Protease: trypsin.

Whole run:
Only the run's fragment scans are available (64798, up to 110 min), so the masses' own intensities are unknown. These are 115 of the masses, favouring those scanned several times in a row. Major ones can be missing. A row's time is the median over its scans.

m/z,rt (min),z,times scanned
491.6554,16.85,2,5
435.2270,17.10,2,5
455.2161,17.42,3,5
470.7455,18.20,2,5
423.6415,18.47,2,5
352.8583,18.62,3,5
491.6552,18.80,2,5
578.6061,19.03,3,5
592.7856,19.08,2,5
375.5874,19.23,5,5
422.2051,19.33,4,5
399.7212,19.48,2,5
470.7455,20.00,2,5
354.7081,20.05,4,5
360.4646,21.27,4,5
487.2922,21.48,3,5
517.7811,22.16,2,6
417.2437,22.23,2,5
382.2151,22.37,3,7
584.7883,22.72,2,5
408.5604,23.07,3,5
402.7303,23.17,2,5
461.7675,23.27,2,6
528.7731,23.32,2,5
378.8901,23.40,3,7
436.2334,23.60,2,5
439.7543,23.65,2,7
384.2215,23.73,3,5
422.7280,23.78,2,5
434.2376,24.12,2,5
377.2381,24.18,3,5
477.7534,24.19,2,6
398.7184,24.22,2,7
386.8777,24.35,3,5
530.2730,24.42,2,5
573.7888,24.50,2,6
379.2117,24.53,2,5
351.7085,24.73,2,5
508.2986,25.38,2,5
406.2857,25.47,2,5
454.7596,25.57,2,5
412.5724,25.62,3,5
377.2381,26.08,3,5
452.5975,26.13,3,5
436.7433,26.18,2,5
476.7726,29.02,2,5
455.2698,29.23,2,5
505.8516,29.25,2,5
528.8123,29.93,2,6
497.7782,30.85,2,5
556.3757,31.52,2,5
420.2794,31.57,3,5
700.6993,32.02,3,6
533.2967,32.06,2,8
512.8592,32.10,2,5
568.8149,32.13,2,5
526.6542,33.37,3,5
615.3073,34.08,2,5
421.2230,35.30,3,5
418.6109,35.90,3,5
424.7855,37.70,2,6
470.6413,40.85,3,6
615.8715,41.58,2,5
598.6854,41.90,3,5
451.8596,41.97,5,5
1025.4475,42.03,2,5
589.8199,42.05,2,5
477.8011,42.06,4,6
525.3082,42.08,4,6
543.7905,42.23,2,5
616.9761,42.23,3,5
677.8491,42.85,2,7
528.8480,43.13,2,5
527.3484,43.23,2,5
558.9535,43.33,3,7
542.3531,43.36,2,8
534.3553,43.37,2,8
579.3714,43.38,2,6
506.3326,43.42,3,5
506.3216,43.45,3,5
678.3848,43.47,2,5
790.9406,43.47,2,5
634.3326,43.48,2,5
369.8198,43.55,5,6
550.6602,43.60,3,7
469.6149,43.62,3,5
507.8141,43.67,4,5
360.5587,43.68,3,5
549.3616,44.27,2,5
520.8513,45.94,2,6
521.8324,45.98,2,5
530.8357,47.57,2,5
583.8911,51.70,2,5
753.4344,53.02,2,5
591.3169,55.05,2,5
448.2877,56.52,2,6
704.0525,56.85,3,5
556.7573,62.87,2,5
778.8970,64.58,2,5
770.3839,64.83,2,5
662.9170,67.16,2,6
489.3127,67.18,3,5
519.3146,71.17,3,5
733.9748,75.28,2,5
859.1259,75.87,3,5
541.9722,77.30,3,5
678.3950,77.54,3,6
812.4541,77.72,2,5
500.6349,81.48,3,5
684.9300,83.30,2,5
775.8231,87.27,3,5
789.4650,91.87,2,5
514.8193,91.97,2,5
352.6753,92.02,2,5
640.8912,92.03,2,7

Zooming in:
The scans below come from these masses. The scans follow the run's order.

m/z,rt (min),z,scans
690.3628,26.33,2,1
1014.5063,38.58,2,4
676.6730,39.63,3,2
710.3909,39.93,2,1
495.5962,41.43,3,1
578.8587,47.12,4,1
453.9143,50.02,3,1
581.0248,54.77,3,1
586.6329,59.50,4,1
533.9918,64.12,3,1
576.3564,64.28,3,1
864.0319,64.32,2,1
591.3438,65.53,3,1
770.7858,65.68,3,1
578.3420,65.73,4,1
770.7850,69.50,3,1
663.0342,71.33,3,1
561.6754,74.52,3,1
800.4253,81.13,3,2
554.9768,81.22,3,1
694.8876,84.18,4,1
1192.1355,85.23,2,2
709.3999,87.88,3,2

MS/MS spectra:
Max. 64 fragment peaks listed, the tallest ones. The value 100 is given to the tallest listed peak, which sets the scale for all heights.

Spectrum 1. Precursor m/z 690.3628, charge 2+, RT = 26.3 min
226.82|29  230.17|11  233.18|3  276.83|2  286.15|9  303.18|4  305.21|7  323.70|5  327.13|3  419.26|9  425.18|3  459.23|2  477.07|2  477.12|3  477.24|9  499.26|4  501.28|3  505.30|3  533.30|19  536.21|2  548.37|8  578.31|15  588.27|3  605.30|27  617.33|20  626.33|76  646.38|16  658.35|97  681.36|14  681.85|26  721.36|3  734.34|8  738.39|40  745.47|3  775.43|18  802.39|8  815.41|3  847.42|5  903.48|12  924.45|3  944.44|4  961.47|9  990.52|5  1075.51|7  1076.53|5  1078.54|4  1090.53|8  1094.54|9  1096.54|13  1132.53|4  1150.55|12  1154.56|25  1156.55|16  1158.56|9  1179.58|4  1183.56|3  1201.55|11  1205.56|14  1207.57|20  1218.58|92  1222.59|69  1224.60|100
Peak annotations: 303.18 [y2 +RQ], 477.24 [y4 +SS], 605.30 [y5 +Q], 734.34 [y6 +E], 847.42 [y7 +I], 961.47 [y8 +N], 419.26 [b1 +[TMTpro]-N], 533.30 [b2 +N], 646.38 [b3 +I], 775.43 [b4 +E], 903.48 [b5 +Q], 990.52 [b6 +S], 617.33 [b8(2+) +SR], 286.15 [y2-NH3], 459.23 [y4-H2O], 588.27 [y5-NH3], 944.44 [y8-NH3], 505.30 [a2], 681.36 [p-H2O(2+)], 681.85 [p-NH3(2+)], 305.21 [whole tag]
Suggested sequence: [TMTpro]-NNIEQSSRQ 99%

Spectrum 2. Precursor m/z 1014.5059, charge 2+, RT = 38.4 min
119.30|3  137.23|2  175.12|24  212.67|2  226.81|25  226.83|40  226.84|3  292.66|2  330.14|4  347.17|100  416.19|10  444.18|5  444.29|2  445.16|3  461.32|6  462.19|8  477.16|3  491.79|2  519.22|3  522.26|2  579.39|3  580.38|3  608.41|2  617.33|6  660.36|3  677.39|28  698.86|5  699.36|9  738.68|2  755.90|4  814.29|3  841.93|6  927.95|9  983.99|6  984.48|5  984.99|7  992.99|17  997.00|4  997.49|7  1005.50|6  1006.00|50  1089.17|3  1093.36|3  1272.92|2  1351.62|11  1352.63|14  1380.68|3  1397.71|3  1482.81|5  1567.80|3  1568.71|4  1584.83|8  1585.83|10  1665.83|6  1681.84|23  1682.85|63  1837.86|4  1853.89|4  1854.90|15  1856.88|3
Peak annotations: 175.12 [y1 +R], 347.17 [y3 +GD], 462.19 [y4 +N[Deamidated]], 519.22 [y5 +G], 1351.62 [y13], 461.32 [b1 +[TMTpro]-R], 677.39 [b3 +TD], 617.33 [b9(2+)], 698.86 [b10(2+) +Y], 1681.84 [b13 +IGN[Deamidated]], 1853.89 [b15 +GD], 330.14 [y3-NH3], 444.18 [y4-H2O], 445.16 [y4-NH3], 660.36 [b3-NH3], 1005.50 [p-H2O(2+)], 1006.00 [p-NH3(2+)], 1352.63 [y13 isotope]
Suggested sequence: [TMTpro]-RTDAQNTAAYIGN[Deamidated]GDR 75%; alternatively another sequence or form 25%

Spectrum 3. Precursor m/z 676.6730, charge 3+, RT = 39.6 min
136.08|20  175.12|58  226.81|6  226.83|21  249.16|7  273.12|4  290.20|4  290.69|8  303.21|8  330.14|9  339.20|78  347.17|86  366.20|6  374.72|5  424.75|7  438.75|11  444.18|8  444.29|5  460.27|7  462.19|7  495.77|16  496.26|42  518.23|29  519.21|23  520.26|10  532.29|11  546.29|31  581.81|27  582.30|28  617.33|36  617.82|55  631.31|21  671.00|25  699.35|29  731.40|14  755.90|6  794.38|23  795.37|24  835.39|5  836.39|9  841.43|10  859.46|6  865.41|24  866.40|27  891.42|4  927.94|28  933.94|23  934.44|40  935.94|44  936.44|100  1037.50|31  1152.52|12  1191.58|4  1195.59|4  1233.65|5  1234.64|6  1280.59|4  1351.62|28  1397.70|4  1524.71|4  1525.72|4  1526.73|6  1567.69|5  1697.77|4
Peak annotations: 175.12 [y1 +R], 347.17 [y3 +GD], 518.23 [y5 +GN], 631.31 [y6 +I], 794.38 [y7 +Y], 865.41 [y8 +A], 936.44 [y9 +A], 1037.50 [y10 +T], 1152.52 [y11 +N[Deamidated]], 1280.59 [y12 +Q], 1351.62 [y13 +A], 1567.69 [y15 +TD], 339.20 [b3(2+) +[TMTpro]-RTD], 374.72 [b4(2+) +A], 438.75 [b5(2+) +Q], 496.26 [b6(2+) +N[Deamidated]], 582.30 [b8(2+) +TA], 1234.64 [b9 +A], 617.82 [b9(2+)], 1397.70 [b10 +Y], 699.35 [b10(2+)], 755.90 [b11(2+) +I], 841.43 [b13(2+) +GN], 273.12 [y2-NH3], 330.14 [y3-NH3], 444.18 [y4-NH3], 731.40 [b4-NH3], 366.20 [b4-NH3(2+)], 859.46 [b5-NH3], 671.00 [p-NH3(3+)], 136.08 [immonium Y]
Suggested sequence: [TMTpro]-RTDAQN[Deamidated]TAAYIGNGDR 99%

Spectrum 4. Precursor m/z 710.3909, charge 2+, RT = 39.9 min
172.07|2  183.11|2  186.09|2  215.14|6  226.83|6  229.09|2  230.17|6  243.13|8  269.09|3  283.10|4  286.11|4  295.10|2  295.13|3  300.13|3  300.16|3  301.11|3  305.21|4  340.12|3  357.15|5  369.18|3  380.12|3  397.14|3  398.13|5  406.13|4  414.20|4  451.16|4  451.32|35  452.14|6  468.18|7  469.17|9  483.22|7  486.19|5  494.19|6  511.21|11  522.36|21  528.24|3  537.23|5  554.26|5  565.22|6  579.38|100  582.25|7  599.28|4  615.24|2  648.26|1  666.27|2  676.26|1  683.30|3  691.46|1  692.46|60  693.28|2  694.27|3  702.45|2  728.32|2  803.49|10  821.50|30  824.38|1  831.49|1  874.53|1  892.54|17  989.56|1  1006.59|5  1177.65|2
Peak annotations: 451.32 [y1 +K[TMTpro]], 522.36 [y2 +A], 579.38 [y3 +G], 692.46 [y4 +L], 821.50 [y5 +E], 892.54 [y6 +A], 1006.59 [y7 +N], 1177.65 [y9 +GN], 243.13 [b2 +LE], 300.16 [b3 +G], 414.20 [b4 +N], 528.24 [b5 +N], 599.28 [b6 +A], 728.32 [b7 +E], 803.49 [y5-H2O], 874.53 [y6-H2O], 989.56 [y7-NH3], 511.21 [b5-NH3], 582.25 [b6-NH3], 824.38 [b8-NH3], 215.14 [a2], 172.07 [int. GN], 186.09 [int. NA], 229.09 [int. NN], 283.10 [int. EGN-H2O], 286.11 [int. GNN], 300.13 [int. NNA], 301.11 [int. EGN], 357.15 [int. GNNA], 305.21 [whole tag]
Suggested sequence: LEGNNAELGAK[TMTpro] 99%

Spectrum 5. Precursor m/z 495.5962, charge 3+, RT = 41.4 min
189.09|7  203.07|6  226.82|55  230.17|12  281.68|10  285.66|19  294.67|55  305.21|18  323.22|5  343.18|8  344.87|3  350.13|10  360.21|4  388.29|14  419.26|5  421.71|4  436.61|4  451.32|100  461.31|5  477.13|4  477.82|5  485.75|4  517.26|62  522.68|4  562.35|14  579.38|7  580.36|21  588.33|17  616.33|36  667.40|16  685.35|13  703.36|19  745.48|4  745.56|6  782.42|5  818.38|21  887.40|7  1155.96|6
Peak annotations: 451.32 [y1 +K[TMTpro]], 580.36 [y2 +E], 667.40 [y3 +S], 782.42 [y4 +D], 517.26 [b2 +[TMTpro]-N[Ammonia-loss]D], 616.33 [b3 +V], 703.36 [b4 +S], 818.38 [b5 +D], 562.35 [y2-H2O], 281.68 [y2-H2O(2+)], 685.35 [b4-H2O], 887.40 [b6-H2O], 588.33 [a3], 203.07 [int. SD], 305.21 [whole tag]
Suggested sequence: [TMTpro]-N[Ammonia-loss]DVSDSEK[TMTpro] 45%; alternatively another sequence or form 55%

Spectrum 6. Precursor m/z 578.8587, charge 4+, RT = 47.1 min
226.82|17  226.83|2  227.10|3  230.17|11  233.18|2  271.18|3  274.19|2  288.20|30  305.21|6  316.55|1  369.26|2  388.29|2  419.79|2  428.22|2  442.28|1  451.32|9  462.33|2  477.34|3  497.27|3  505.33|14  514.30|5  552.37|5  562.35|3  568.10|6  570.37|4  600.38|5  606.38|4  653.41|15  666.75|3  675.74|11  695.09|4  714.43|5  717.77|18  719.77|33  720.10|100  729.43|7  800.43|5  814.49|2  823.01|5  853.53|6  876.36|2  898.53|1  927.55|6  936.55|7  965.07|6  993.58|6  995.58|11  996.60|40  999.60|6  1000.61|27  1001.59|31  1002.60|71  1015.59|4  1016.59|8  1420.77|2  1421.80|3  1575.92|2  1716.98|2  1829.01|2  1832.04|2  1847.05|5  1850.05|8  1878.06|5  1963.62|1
Peak annotations: 288.20 [y2 +IR], 514.30 [y4 +PE], 800.43 [y7 +QGT], 1575.92 [y11], 369.26 [b1(2+) +[TMTpro]-K[TMTpro]], 419.79 [b2(2+) +T], 600.38 [b8(3+)], 675.74 [b10(3+) +PE], 271.18 [y2-NH3], 497.27 [y4-NH3], 305.21 [whole tag]
Suggested sequence: [TMTpro]-K[TMTpro]TLK[TMTpro]EQGTPEIR 90%

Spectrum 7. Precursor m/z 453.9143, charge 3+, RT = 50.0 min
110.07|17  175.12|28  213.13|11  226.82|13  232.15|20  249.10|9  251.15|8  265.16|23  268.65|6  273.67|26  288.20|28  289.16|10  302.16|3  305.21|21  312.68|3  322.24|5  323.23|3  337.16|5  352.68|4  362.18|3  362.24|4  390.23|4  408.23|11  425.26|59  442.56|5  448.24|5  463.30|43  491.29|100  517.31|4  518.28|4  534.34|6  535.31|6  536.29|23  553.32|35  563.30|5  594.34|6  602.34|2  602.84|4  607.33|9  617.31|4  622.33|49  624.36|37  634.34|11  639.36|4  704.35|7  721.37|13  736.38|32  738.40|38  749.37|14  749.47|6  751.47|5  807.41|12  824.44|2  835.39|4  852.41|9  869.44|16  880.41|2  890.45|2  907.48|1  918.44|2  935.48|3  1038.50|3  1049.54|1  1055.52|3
Peak annotations: 175.12 [y1 +R], 288.20 [y2 +L], 425.26 [y3 +H], 213.13 [y3(2+)], 553.32 [y4 +Q], 624.36 [y5 +A], 312.68 [y5(2+)], 738.40 [y6 +N], 869.44 [y7 +M], 491.29 [b1 +[TMTpro]-W], 622.33 [b2 +M], 736.38 [b3 +N], 807.41 [b4 +A], 935.48 [b5 +Q], 408.23 [y3-NH3], 535.31 [y4-H2O], 536.29 [y4-NH3], 268.65 [y4-NH3(2+)], 607.33 [y5-NH3], 721.37 [y6-NH3], 852.41 [y7-NH3], 918.44 [b5-NH3], 463.30 [a1], 594.34 [a2], 907.48 [a5], 448.24 [p-NH3(3+)], 251.15 [int. HL], 337.16 [int. AQH], 110.07 [immonium H], 305.21 [whole tag]
Suggested sequence: [TMTpro]-WMNAQHLR 99%

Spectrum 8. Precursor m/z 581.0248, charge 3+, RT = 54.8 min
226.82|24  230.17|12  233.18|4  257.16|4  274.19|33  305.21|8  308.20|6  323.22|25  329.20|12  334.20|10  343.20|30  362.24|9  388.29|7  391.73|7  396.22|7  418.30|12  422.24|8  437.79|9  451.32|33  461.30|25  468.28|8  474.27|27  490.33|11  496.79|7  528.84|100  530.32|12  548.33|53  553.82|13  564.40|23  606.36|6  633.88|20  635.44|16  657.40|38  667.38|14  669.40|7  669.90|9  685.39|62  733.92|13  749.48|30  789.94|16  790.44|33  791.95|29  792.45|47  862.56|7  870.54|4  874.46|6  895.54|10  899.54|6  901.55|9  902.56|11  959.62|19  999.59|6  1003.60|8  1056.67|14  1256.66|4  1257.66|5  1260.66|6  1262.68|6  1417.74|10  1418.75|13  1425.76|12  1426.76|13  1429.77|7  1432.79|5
Peak annotations: 451.32 [y1 +K[TMTpro]], 564.40 [y2 +L], 635.44 [y3 +A], 749.48 [y4 +N], 862.56 [y5 +I], 959.62 [y6 +P], 1056.67 [y7 +P], 528.84 [y7(2+)], 362.24 [b1 +[TMTpro]-G], 461.30 [b2 +V], 548.33 [b3 +S], 685.39 [b4 +H], 343.20 [b4(2+)], 391.73 [b5(2+) +P], 496.79 [b7(2+) +PI], 553.82 [b8(2+) +N], 530.32 [b3-H2O], 667.38 [b4-H2O], 334.20 [b4-H2O(2+)], 657.40 [a4], 308.20 [int. PPI], 396.22 [int. PINA], 422.24 [int. PPIN], 606.36 [int. PPINAL], 305.21 [whole tag]
Suggested sequence: [TMTpro]-GVSHPPINALK[TMTpro] 99%

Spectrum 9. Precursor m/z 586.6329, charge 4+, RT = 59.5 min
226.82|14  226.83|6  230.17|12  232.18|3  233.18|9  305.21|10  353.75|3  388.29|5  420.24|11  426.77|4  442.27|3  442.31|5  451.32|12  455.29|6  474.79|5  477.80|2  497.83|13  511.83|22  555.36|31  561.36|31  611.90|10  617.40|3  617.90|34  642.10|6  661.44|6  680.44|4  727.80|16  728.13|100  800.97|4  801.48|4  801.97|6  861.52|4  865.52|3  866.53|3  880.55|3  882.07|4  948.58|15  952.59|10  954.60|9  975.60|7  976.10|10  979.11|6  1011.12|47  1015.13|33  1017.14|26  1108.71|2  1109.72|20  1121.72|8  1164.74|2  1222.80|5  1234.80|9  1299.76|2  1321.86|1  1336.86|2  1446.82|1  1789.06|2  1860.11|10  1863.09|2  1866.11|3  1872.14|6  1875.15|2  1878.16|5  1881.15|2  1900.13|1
Peak annotations: 451.32 [y1 +K[TMTpro]], 442.31 [y2(2+) +K[TMTpro]], 1109.72 [y4 +PE], 555.36 [y4(2+)], 1222.80 [y5 +L], 611.90 [y5(2+)], 1321.86 [y6 +V], 661.44 [y6(2+)], 642.10 [y9(3+) +K[TMTpro]GI], 420.24 [b1 +[TMTpro]-D], 426.77 [b2(2+) +K[TMTpro]], 455.29 [b3(2+) +G], 511.83 [b4(2+) +I], 1121.72 [b5 +V], 561.36 [b5(2+)], 1234.80 [b6 +L], 617.90 [b6(2+)], 497.83 [y3-H2O(2+)], 305.21 [whole tag]
Suggested sequence: [TMTpro]-DK[TMTpro]GIVLPEK[TMTpro]K[TMTpro] 99%

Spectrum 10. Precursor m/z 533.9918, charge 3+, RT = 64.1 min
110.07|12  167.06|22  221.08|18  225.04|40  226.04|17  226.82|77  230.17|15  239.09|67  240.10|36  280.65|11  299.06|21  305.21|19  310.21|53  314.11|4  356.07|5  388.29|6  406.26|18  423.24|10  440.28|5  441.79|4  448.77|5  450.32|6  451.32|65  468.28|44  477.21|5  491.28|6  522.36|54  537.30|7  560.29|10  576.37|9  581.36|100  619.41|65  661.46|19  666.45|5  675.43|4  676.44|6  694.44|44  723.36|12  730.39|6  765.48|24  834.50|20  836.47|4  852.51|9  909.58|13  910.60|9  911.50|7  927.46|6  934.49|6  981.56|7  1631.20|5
Peak annotations: 451.32 [y1 +K[TMTpro]], 522.36 [y2 +A], 619.41 [y3 +P], 310.21 [y3(2+)], 468.28 [b1 +[TMTpro]-Y], 581.36 [b2 +L], 694.44 [b3 +I], 765.48 [b4 +A], 852.51 [b5 +S], 981.56 [b6 +E], 676.44 [b3-H2O], 834.50 [b5-H2O], 440.28 [a1], 666.45 [a3], 305.21 [whole tag]
Suggested sequence: [TMTpro]-YLIASEPAK[TMTpro] 99%

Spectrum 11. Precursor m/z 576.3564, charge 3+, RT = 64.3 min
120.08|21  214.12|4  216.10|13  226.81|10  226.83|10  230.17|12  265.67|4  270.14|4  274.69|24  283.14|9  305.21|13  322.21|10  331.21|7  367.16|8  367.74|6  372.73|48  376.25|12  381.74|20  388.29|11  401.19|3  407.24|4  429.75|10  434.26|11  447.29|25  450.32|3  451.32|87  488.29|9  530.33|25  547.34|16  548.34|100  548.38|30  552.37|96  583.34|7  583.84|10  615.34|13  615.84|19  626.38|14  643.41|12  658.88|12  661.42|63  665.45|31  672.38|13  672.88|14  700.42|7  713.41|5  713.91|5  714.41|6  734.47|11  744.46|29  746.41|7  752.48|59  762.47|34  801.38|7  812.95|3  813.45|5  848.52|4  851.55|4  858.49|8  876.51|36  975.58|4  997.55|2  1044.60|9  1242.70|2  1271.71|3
Peak annotations: 451.32 [y1 +K[TMTpro]], 552.37 [y2 +T], 665.45 [y3 +L], 752.48 [y4 +S], 851.55 [y5 +V], 376.25 [b1 +[TMTpro]-A], 447.29 [b2 +A], 548.34 [b3 +T], 661.42 [b4 +I], 762.47 [b5 +T], 876.51 [b6 +N], 975.58 [b7 +V], 734.47 [y4-H2O], 367.74 [y4-H2O(2+)], 530.33 [b3-H2O], 643.41 [b4-H2O], 744.46 [b5-H2O], 858.49 [b6-H2O], 1044.60 [b8-H2O], 848.52 [a6], 214.12 [int. NV], 216.10 [int. TN], 305.21 [whole tag]
Suggested sequence: [TMTpro]-AATITNVSLTK[TMTpro] 99%

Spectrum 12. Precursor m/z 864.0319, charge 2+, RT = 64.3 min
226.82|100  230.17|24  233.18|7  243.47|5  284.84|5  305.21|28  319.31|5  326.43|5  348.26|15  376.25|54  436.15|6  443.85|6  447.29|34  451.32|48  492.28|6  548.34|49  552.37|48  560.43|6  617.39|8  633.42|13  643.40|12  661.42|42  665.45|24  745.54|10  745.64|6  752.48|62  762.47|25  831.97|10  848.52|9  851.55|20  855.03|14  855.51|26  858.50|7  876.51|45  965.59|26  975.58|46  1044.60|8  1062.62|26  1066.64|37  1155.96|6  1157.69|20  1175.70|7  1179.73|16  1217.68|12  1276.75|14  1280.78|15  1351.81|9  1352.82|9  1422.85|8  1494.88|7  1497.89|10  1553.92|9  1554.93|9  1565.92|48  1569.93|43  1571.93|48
The same neutral mass as scan 11, at another charge and at about the same time. Recurring here: scan 11's b5, b6, b7, y1, y2, y3, y4 and y5.
Peak annotations: 451.32 [y1 +K[TMTpro]], 552.37 [y2 +T], 665.45 [y3 +L], 752.48 [y4 +S], 851.55 [y5 +V], 965.59 [y6 +N], 1066.64 [y7 +T], 1179.73 [y8 +I], 1280.78 [y9 +T], 1351.81 [y10 +A], 376.25 [b1 +[TMTpro]-A], 447.29 [b2 +A], 548.34 [b3 +T], 661.42 [b4 +I], 762.47 [b5 +T], 876.51 [b6 +N], 975.58 [b7 +V], 1062.62 [b8 +S], 1175.70 [b9 +L], 1276.75 [b10 +T], 643.40 [b4-H2O], 858.50 [b6-H2O], 1044.60 [b8-H2O], 1157.69 [b9-H2O], 348.26 [a1], 633.42 [a4], 848.52 [a6], 855.03 [p-H2O(2+)], 855.51 [p-NH3(2+)], 305.21 [whole tag], 1352.82 [y10 isotope]
Suggested sequence: [TMTpro]-AATITNVSLTK[TMTpro] 99%

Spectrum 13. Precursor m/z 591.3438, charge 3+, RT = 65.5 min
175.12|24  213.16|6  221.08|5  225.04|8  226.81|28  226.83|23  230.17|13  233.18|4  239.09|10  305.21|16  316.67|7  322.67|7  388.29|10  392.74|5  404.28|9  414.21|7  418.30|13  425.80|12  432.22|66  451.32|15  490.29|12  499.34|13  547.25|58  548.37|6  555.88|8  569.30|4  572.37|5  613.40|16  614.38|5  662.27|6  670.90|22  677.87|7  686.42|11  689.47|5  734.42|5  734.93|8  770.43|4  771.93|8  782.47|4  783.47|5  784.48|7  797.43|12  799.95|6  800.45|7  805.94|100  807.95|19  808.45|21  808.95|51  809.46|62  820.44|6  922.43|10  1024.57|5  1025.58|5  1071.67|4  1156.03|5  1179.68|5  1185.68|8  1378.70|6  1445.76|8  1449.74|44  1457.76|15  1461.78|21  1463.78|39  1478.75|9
Peak annotations: 175.12 [y1 +R], 432.22 [y3 +QE], 547.25 [y4 +D], 662.27 [y5 +D], 922.43 [y7 +FL], 677.87 [y8(2+) +K[TMTpro]], 418.30 [b1 +[TMTpro]-L], 425.80 [b2(2+) +K[TMTpro]], 499.34 [b3(2+) +F], 555.88 [b4(2+) +L], 613.40 [b5(2+) +D], 670.90 [b6(2+) +D], 734.93 [b7(2+) +Q], 414.21 [y3-H2O], 305.21 [whole tag]
Suggested sequence: [TMTpro]-LK[TMTpro]FLDDQER 99%

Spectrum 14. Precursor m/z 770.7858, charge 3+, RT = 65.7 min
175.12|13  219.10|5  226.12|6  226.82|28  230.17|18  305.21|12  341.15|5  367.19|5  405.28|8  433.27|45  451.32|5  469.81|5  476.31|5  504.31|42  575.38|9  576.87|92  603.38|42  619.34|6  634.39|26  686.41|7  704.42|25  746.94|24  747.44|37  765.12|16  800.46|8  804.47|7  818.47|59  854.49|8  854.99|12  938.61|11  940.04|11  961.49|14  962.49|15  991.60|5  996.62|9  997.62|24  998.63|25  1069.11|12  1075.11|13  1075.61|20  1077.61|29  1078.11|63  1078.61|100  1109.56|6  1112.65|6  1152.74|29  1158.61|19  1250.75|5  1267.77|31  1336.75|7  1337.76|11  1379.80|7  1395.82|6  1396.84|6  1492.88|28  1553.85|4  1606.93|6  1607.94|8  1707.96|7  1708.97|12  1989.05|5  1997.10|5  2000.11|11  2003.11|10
Peak annotations: 175.12 [y1 +R], 938.61 [y5], 469.81 [y5(2+)], 1152.74 [y7 +TL], 576.87 [y7(2+)], 1267.77 [y8 +N[Deamidated]], 634.39 [y8(2+)], 1395.82 [y9 +Q], 1492.88 [y10 +P], 746.94 [y10(2+)], 1606.93 [y11 +N], 1707.96 [y12 +T], 854.49 [y12(2+)], 433.27 [b1 +[TMTpro]-Q], 504.31 [b2 +A], 603.38 [b3 +V], 704.42 [b4 +T], 818.47 [b5 +N], 1158.61 [b8 +PQN[Deamidated]], 686.41 [b4-H2O], 800.46 [b5-H2O], 405.28 [a1], 476.31 [a2], 575.38 [a3], 765.12 [p-NH3(3+)], 226.12 [int. PQ], 341.15 [int. PQN[Deamidated]], 305.21 [whole tag], 747.44 [y10(2+) isotope], 854.99 [y12(2+) isotope], 1396.84 [y9 isotope], 1607.94 [y11 isotope], 1708.97 [y12 isotope]
Suggested sequence: [TMTpro]-QAVTNPQN[Deamidated]TLFAIK[TMTpro]R 99%

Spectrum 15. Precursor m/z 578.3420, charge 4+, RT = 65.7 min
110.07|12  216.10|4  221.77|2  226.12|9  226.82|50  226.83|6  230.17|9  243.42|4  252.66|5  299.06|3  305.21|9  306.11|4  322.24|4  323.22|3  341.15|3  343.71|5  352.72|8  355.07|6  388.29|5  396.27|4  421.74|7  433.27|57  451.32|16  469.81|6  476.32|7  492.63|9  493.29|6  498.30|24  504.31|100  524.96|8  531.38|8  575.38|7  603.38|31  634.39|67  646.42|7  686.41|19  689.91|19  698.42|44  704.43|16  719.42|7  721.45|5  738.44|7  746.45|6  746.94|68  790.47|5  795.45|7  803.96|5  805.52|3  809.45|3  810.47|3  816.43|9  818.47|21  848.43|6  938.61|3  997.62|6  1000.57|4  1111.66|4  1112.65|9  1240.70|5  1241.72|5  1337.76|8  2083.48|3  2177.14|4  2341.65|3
The same neutral mass as scan 14, at another charge and at about the same time. Shared peaks include scan 14's b2, b3, b4, b5, y5, y5(2+), y8(2+) and y10(2+).
Peak annotations: 396.27 [y4(2+)], 938.61 [y5 +F], 469.81 [y5(2+)], 634.39 [y8(2+) +N[Deamidated]TL], 698.42 [y9(2+) +Q], 746.94 [y10(2+) +P], 498.30 [y10(3+)], 803.96 [y11(2+) +N], 433.27 [b1 +[TMTpro]-Q], 504.31 [b2 +A], 603.38 [b3 +V], 704.43 [b4 +T], 818.47 [b5 +N], 689.91 [y9-NH3(2+)], 795.45 [y11-NH3(2+)], 686.41 [b4-H2O], 476.32 [a2], 575.38 [a3], 790.47 [a5], 216.10 [int. TN], 226.12 [int. PQ], 341.15 [int. PQN[Deamidated]], 305.21 [whole tag]
Suggested sequence: [TMTpro]-QAVTNPQN[Deamidated]TLFAIK[TMTpro]R 90%

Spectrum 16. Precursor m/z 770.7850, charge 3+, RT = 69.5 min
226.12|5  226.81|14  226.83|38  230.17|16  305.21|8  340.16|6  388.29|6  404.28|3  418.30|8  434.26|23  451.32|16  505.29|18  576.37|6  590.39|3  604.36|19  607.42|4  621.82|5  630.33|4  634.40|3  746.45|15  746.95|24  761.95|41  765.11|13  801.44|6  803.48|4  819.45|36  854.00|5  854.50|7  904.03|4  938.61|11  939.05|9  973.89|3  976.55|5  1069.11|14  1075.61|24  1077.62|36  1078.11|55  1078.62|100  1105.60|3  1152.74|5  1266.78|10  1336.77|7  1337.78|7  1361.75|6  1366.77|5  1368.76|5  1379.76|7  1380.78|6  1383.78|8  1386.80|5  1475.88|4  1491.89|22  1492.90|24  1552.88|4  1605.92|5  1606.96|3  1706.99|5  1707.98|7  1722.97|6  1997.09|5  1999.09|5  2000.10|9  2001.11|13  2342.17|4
Peak annotations: 607.42 [y2 +K[TMTpro]R], 938.61 [y5 +FAI], 1152.74 [y7 +TL], 1266.78 [y8 +N], 1491.89 [y10 +PQ], 746.45 [y10(2+)], 803.48 [y11(2+) +N], 1706.99 [y12 +T], 854.00 [y12(2+)], 939.05 [y14(2+) +AV], 434.26 [b1 +[TMTpro]-Q[Deamidated]], 505.29 [b2 +A], 604.36 [b3 +V], 819.45 [b5 +TN], 801.44 [b5-H2O], 576.37 [a3], 765.11 [p-NH3(3+)], 340.16 [int. NPQ], 305.21 [whole tag], 746.95 [y10(2+) isotope], 854.50 [y12(2+) isotope], 1492.90 [y10 isotope], 1707.98 [y12 isotope]
Suggested sequence: [TMTpro]-Q[Deamidated]AVTNPQNTLFAIK[TMTpro]R 99%

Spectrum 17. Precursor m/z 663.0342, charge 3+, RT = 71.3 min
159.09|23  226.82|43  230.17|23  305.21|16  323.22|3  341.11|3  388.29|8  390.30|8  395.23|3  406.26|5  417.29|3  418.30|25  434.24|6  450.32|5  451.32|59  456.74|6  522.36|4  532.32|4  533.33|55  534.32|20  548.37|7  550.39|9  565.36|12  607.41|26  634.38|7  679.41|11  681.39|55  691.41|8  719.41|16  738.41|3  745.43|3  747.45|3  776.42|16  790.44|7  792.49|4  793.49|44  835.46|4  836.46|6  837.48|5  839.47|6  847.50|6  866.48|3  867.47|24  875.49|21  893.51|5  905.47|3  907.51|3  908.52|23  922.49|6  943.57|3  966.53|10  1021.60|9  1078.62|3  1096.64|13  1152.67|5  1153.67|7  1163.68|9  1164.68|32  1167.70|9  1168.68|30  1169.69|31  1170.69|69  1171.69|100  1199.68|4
Peak annotations: 451.32 [y1 +K[TMTpro]], 565.36 [y2 +N], 679.41 [y3 +N], 922.49 [y5 +DQ], 406.26 [b1 +[TMTpro]-T], 534.32 [b2 +Q], 681.39 [b3 +F], 867.47 [b4 +W], 966.53 [b5 +V], 790.44 [y4-NH3], 905.47 [y5-NH3], 839.47 [a4], 159.09 [immonium W], 305.21 [whole tag]
Suggested sequence: [TMTpro]-TQFWVVDQNNK[TMTpro] 99%

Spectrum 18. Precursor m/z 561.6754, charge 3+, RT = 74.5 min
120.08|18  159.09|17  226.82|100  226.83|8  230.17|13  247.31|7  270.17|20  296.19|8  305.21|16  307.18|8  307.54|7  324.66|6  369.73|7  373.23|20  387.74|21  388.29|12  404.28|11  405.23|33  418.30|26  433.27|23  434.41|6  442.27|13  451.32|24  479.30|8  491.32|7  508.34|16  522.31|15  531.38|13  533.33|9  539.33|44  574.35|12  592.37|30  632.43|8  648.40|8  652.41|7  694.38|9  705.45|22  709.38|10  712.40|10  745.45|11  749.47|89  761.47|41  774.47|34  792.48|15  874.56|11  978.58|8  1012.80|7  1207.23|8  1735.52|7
Peak annotations: 442.27 [y4], 539.33 [y5 +P], 270.17 [y5(2+)], 652.41 [y6 +L], 749.47 [y7 +P], 978.58 [y10 +SAA], 404.28 [b1 +[TMTpro]-V], 491.32 [b2 +S], 592.37 [b3 +T], 705.45 [b4 +L], 792.48 [b5 +S], 522.31 [y5-NH3], 574.35 [b3-H2O], 774.47 [b5-H2O], 305.21 [whole tag]
Suggested sequence: [TMTpro]-VSTLSAAPLPPGLR 99%

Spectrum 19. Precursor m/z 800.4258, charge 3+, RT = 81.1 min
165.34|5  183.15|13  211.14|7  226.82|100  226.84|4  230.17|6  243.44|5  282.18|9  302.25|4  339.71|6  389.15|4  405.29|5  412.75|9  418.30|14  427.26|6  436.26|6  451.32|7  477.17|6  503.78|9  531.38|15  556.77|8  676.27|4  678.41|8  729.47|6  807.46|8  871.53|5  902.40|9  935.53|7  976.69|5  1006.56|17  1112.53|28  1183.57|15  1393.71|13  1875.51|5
Peak annotations: 902.40 [y7], 1112.53 [y9 +PI], 556.77 [y9(2+)], 1183.57 [y10 +A], 1393.71 [y12 +PI], 418.30 [b1 +[TMTpro]-I], 531.38 [b2 +L], 678.41 [b3 +M[Oxidation]], 807.46 [b4 +E], 935.53 [b5 +Q], 1006.56 [b6 +A], 871.53 [b5-CH4SO], 282.18 [int. API]
Suggested sequence: [TMTpro]-ILM[Oxidation]EQAPIAPIYQYTN[Deamidated]GR 60%; alternatively [TMTpro]-ILM[Oxidation]EQAPIAPIYQ[Deamidated]YTNGR 35%
Positional isomers that this scan does not fully resolve.

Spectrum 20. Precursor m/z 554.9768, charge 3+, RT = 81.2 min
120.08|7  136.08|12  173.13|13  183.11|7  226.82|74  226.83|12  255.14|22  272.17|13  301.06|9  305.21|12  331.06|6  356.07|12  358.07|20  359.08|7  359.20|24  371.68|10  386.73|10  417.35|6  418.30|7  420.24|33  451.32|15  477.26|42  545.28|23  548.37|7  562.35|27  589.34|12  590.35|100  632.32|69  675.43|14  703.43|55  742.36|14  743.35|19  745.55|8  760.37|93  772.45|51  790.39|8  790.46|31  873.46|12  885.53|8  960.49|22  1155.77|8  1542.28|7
Peak annotations: 272.17 [y2 +PR], 359.20 [y3 +S], 545.28 [y4 +W], 632.32 [y5 +S], 760.37 [y6 +Q], 873.46 [y7 +I], 960.49 [y8 +S], 420.24 [b1 +[TMTpro]-N[Deamidated]], 477.26 [b2 +G], 590.35 [b3 +L], 703.43 [b4 +L], 790.46 [b5 +S], 255.14 [y2-NH3], 742.36 [y6-H2O], 743.35 [y6-NH3], 371.68 [y6-H2O(2+)], 772.45 [b5-H2O], 885.53 [b6-H2O], 562.35 [a3], 675.43 [a4], 305.21 [whole tag]
Suggested sequence: [TMTpro]-N[Deamidated]GLLSIQSWSPR 99%

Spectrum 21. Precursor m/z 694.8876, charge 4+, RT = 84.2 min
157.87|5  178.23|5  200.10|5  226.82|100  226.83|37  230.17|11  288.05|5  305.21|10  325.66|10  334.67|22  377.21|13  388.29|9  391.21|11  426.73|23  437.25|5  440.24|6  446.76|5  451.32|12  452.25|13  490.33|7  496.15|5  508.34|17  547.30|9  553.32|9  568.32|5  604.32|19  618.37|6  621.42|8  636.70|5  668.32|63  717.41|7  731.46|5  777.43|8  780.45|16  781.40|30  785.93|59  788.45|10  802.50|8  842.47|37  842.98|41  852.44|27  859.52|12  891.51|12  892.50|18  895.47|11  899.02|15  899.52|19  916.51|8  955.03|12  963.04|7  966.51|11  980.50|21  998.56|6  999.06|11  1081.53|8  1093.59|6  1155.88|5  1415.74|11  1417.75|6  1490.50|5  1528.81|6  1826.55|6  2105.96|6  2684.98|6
Peak annotations: 440.24 [y3 +QHR], 553.32 [y4 +L], 780.45 [y6 +NL], 895.47 [y7 +D], 966.51 [y8 +A], 1081.53 [y9 +D], 785.93 [y11(2+) +GK[TMTpro]], 842.47 [y12(2+) +L], 899.02 [y13(2+) +L], 963.04 [y14(2+) +Q], 998.56 [y15(2+) +A], 452.25 [b1 +[TMTpro]-M[Oxidation]], 668.32 [b3 +TD], 781.40 [b4 +I], 852.44 [b5 +A], 980.50 [b6 +Q], 1093.59 [b7 +L], 777.43 [y11-NH3(2+)], 604.32 [b3-CH4SO], 717.41 [b4-CH4SO], 916.51 [b6-CH4SO], 305.21 [whole tag], 842.98 [y12(2+) isotope], 899.52 [y13(2+) isotope], 999.06 [y15(2+) isotope]
Suggested sequence: [TMTpro]-M[Oxidation]TDIAQLLGK[TMTpro]DADNLLQHR 99%
Likely also present: [TMTpro]-IAELAGFSVPENTK[TMTpro]/3 at m/z 695.40, with 451.32 [y1], 618.37 [b3], 731.46 [b4], 802.50 [b5], 859.52 [b6], 892.50 [y5]

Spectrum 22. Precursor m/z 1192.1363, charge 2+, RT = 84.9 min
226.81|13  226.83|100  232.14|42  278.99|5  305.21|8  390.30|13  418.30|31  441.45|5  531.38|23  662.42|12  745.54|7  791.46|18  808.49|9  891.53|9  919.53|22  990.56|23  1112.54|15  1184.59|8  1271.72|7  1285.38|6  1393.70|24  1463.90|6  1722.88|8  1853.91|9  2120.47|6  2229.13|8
Peak annotations: 232.14 [y2 +GR], 1112.54 [y9], 1393.70 [y12 +PIA], 418.30 [b1 +[TMTpro]-I], 531.38 [b2 +L], 662.42 [b3 +M], 791.46 [b4 +E], 919.53 [b5 +Q], 990.56 [b6 +A], 1271.72 [b9 +PIA], 390.30 [a1], 891.53 [a5], 305.21 [whole tag]
Suggested sequence: [TMTpro]-ILMEQAPIAPIYQYTN[Deamidated]GR 85%; alternatively another sequence or form 15%

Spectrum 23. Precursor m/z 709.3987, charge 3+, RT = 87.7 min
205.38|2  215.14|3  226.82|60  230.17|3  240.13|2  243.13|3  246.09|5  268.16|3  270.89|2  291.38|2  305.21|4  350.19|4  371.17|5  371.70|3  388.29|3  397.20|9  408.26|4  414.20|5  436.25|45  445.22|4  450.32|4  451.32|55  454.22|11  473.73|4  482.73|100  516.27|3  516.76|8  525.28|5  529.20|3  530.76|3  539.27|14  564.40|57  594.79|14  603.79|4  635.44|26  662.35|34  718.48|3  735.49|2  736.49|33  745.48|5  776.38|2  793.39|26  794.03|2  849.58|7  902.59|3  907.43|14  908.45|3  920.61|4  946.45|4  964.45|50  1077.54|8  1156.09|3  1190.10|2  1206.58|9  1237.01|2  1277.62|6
Peak annotations: 451.32 [y1 +K[TMTpro]], 564.40 [y2 +I], 635.44 [y3 +A], 736.49 [y4 +T], 849.58 [y5 +L], 920.61 [y6 +A], 436.25 [b1 +[TMTpro]-M], 662.35 [b3 +PE], 793.39 [b4 +M], 907.43 [b5 +N], 964.45 [b6 +G], 1077.54 [b7 +L], 1206.58 [b8 +E], 1277.62 [b9 +A], 718.48 [y4-H2O], 902.59 [y6-H2O], 946.45 [b6-H2O], 408.26 [a1], 215.14 [int. LT], 243.13 [int. LE], 246.09 [int. MN], 414.20 [int. NGLE], 305.21 [whole tag]
Suggested sequence: [TMTpro]-MPEMNGLEALTAIK[TMTpro] 50%; alternatively [TMTpro]-MPEMNGIEALTAIK[TMTpro] 50%
These differ only by I and L, which have the same mass.

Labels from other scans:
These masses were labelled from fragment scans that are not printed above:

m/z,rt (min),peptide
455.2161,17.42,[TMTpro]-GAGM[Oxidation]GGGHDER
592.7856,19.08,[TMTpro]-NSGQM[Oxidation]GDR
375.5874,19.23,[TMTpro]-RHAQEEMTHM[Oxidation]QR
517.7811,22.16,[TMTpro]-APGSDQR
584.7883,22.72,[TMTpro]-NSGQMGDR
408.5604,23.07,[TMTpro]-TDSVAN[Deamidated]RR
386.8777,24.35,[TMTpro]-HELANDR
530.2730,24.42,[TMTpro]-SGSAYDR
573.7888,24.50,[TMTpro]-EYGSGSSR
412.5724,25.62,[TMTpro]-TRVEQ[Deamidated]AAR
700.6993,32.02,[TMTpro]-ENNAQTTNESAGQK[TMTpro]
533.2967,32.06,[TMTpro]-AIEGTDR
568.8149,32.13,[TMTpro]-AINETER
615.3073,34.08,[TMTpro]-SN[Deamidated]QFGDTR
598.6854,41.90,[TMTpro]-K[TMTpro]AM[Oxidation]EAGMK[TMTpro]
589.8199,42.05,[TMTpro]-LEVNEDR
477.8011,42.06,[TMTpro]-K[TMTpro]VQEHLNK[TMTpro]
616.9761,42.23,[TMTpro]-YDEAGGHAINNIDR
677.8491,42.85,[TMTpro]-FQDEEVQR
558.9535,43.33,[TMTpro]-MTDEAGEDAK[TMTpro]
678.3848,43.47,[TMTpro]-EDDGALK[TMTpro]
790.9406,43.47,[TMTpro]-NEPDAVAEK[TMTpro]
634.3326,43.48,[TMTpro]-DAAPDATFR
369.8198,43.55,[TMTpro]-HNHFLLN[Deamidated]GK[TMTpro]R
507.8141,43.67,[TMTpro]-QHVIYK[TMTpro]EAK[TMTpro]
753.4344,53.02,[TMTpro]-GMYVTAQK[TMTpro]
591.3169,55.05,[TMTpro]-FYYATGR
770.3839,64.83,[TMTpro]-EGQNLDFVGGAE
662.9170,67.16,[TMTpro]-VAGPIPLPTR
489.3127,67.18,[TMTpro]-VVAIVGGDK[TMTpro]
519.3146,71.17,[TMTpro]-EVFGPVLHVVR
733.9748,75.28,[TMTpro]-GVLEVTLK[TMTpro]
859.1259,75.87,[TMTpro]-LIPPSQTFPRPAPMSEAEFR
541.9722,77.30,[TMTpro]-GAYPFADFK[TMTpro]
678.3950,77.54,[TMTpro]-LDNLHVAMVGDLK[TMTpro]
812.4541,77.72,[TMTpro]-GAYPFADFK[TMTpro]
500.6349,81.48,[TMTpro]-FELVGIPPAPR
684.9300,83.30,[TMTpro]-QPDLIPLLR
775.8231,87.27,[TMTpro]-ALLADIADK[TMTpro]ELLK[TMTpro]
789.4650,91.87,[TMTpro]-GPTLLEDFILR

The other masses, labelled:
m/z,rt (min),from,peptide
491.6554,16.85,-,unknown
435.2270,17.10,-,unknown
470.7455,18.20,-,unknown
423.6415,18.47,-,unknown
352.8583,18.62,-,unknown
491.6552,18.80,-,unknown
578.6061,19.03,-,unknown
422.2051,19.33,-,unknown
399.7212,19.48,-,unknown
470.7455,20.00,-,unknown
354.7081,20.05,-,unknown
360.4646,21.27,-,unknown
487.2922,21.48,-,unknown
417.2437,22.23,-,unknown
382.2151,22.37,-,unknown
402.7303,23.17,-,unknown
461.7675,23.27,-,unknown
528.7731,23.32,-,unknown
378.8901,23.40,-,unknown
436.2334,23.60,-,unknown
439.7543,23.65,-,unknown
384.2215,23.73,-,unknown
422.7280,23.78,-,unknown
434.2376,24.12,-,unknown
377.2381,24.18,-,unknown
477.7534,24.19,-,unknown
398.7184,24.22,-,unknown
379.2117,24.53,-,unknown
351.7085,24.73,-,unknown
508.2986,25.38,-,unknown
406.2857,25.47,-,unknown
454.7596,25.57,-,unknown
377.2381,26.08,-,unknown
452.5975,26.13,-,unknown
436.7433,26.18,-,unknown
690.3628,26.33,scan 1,[TMTpro]-NNIEQSSRQ
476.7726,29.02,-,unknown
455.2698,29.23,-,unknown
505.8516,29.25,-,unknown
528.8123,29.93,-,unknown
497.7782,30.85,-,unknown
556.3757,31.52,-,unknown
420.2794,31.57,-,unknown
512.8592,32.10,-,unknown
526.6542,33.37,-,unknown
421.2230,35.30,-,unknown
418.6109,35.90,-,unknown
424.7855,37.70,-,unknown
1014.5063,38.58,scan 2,[TMTpro]-RTDAQNTAAYIGN[Deamidated]GDR (uncertain)
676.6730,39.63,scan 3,[TMTpro]-RTDAQN[Deamidated]TAAYIGNGDR
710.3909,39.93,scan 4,LEGNNAELGAK[TMTpro]
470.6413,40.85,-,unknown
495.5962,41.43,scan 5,[TMTpro]-N[Ammonia-loss]DVSDSEK[TMTpro] (only a guess)
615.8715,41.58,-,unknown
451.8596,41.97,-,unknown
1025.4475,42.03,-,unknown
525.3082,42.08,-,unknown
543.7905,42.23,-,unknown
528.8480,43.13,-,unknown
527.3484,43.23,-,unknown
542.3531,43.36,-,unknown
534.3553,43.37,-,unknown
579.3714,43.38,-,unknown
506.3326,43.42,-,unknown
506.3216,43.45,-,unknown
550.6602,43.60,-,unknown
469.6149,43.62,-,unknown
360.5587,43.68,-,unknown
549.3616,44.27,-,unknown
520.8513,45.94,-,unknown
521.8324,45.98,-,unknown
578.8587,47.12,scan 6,[TMTpro]-K[TMTpro]TLK[TMTpro]EQGTPEIR
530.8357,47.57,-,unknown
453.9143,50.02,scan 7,[TMTpro]-WMNAQHLR
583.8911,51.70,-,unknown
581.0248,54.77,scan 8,[TMTpro]-GVSHPPINALK[TMTpro]
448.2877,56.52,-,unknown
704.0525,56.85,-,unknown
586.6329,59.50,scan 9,[TMTpro]-DK[TMTpro]GIVLPEK[TMTpro]K[TMTpro]
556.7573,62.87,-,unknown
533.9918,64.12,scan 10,[TMTpro]-YLIASEPAK[TMTpro]
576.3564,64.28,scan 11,[TMTpro]-AATITNVSLTK[TMTpro]
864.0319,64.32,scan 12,[TMTpro]-AATITNVSLTK[TMTpro]
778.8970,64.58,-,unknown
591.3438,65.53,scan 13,[TMTpro]-LK[TMTpro]FLDDQER
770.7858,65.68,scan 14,[TMTpro]-QAVTNPQN[Deamidated]TLFAIK[TMTpro]R
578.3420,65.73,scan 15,[TMTpro]-QAVTNPQN[Deamidated]TLFAIK[TMTpro]R
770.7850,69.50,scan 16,[TMTpro]-Q[Deamidated]AVTNPQNTLFAIK[TMTpro]R
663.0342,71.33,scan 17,[TMTpro]-TQFWVVDQNNK[TMTpro]
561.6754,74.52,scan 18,[TMTpro]-VSTLSAAPLPPGLR
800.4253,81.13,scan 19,[TMTpro]-ILM[Oxidation]EQAPIAPIYQYTN[Deamidated]GR (site uncertain)
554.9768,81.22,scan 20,[TMTpro]-N[Deamidated]GLLSIQSWSPR
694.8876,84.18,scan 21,[TMTpro]-M[Oxidation]TDIAQLLGK[TMTpro]DADNLLQHR
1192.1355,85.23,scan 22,[TMTpro]-ILMEQAPIAPIYQYTN[Deamidated]GR
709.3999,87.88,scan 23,[TMTpro]-MPEMNGLEALTAIK[TMTpro] (I or L uncertain)
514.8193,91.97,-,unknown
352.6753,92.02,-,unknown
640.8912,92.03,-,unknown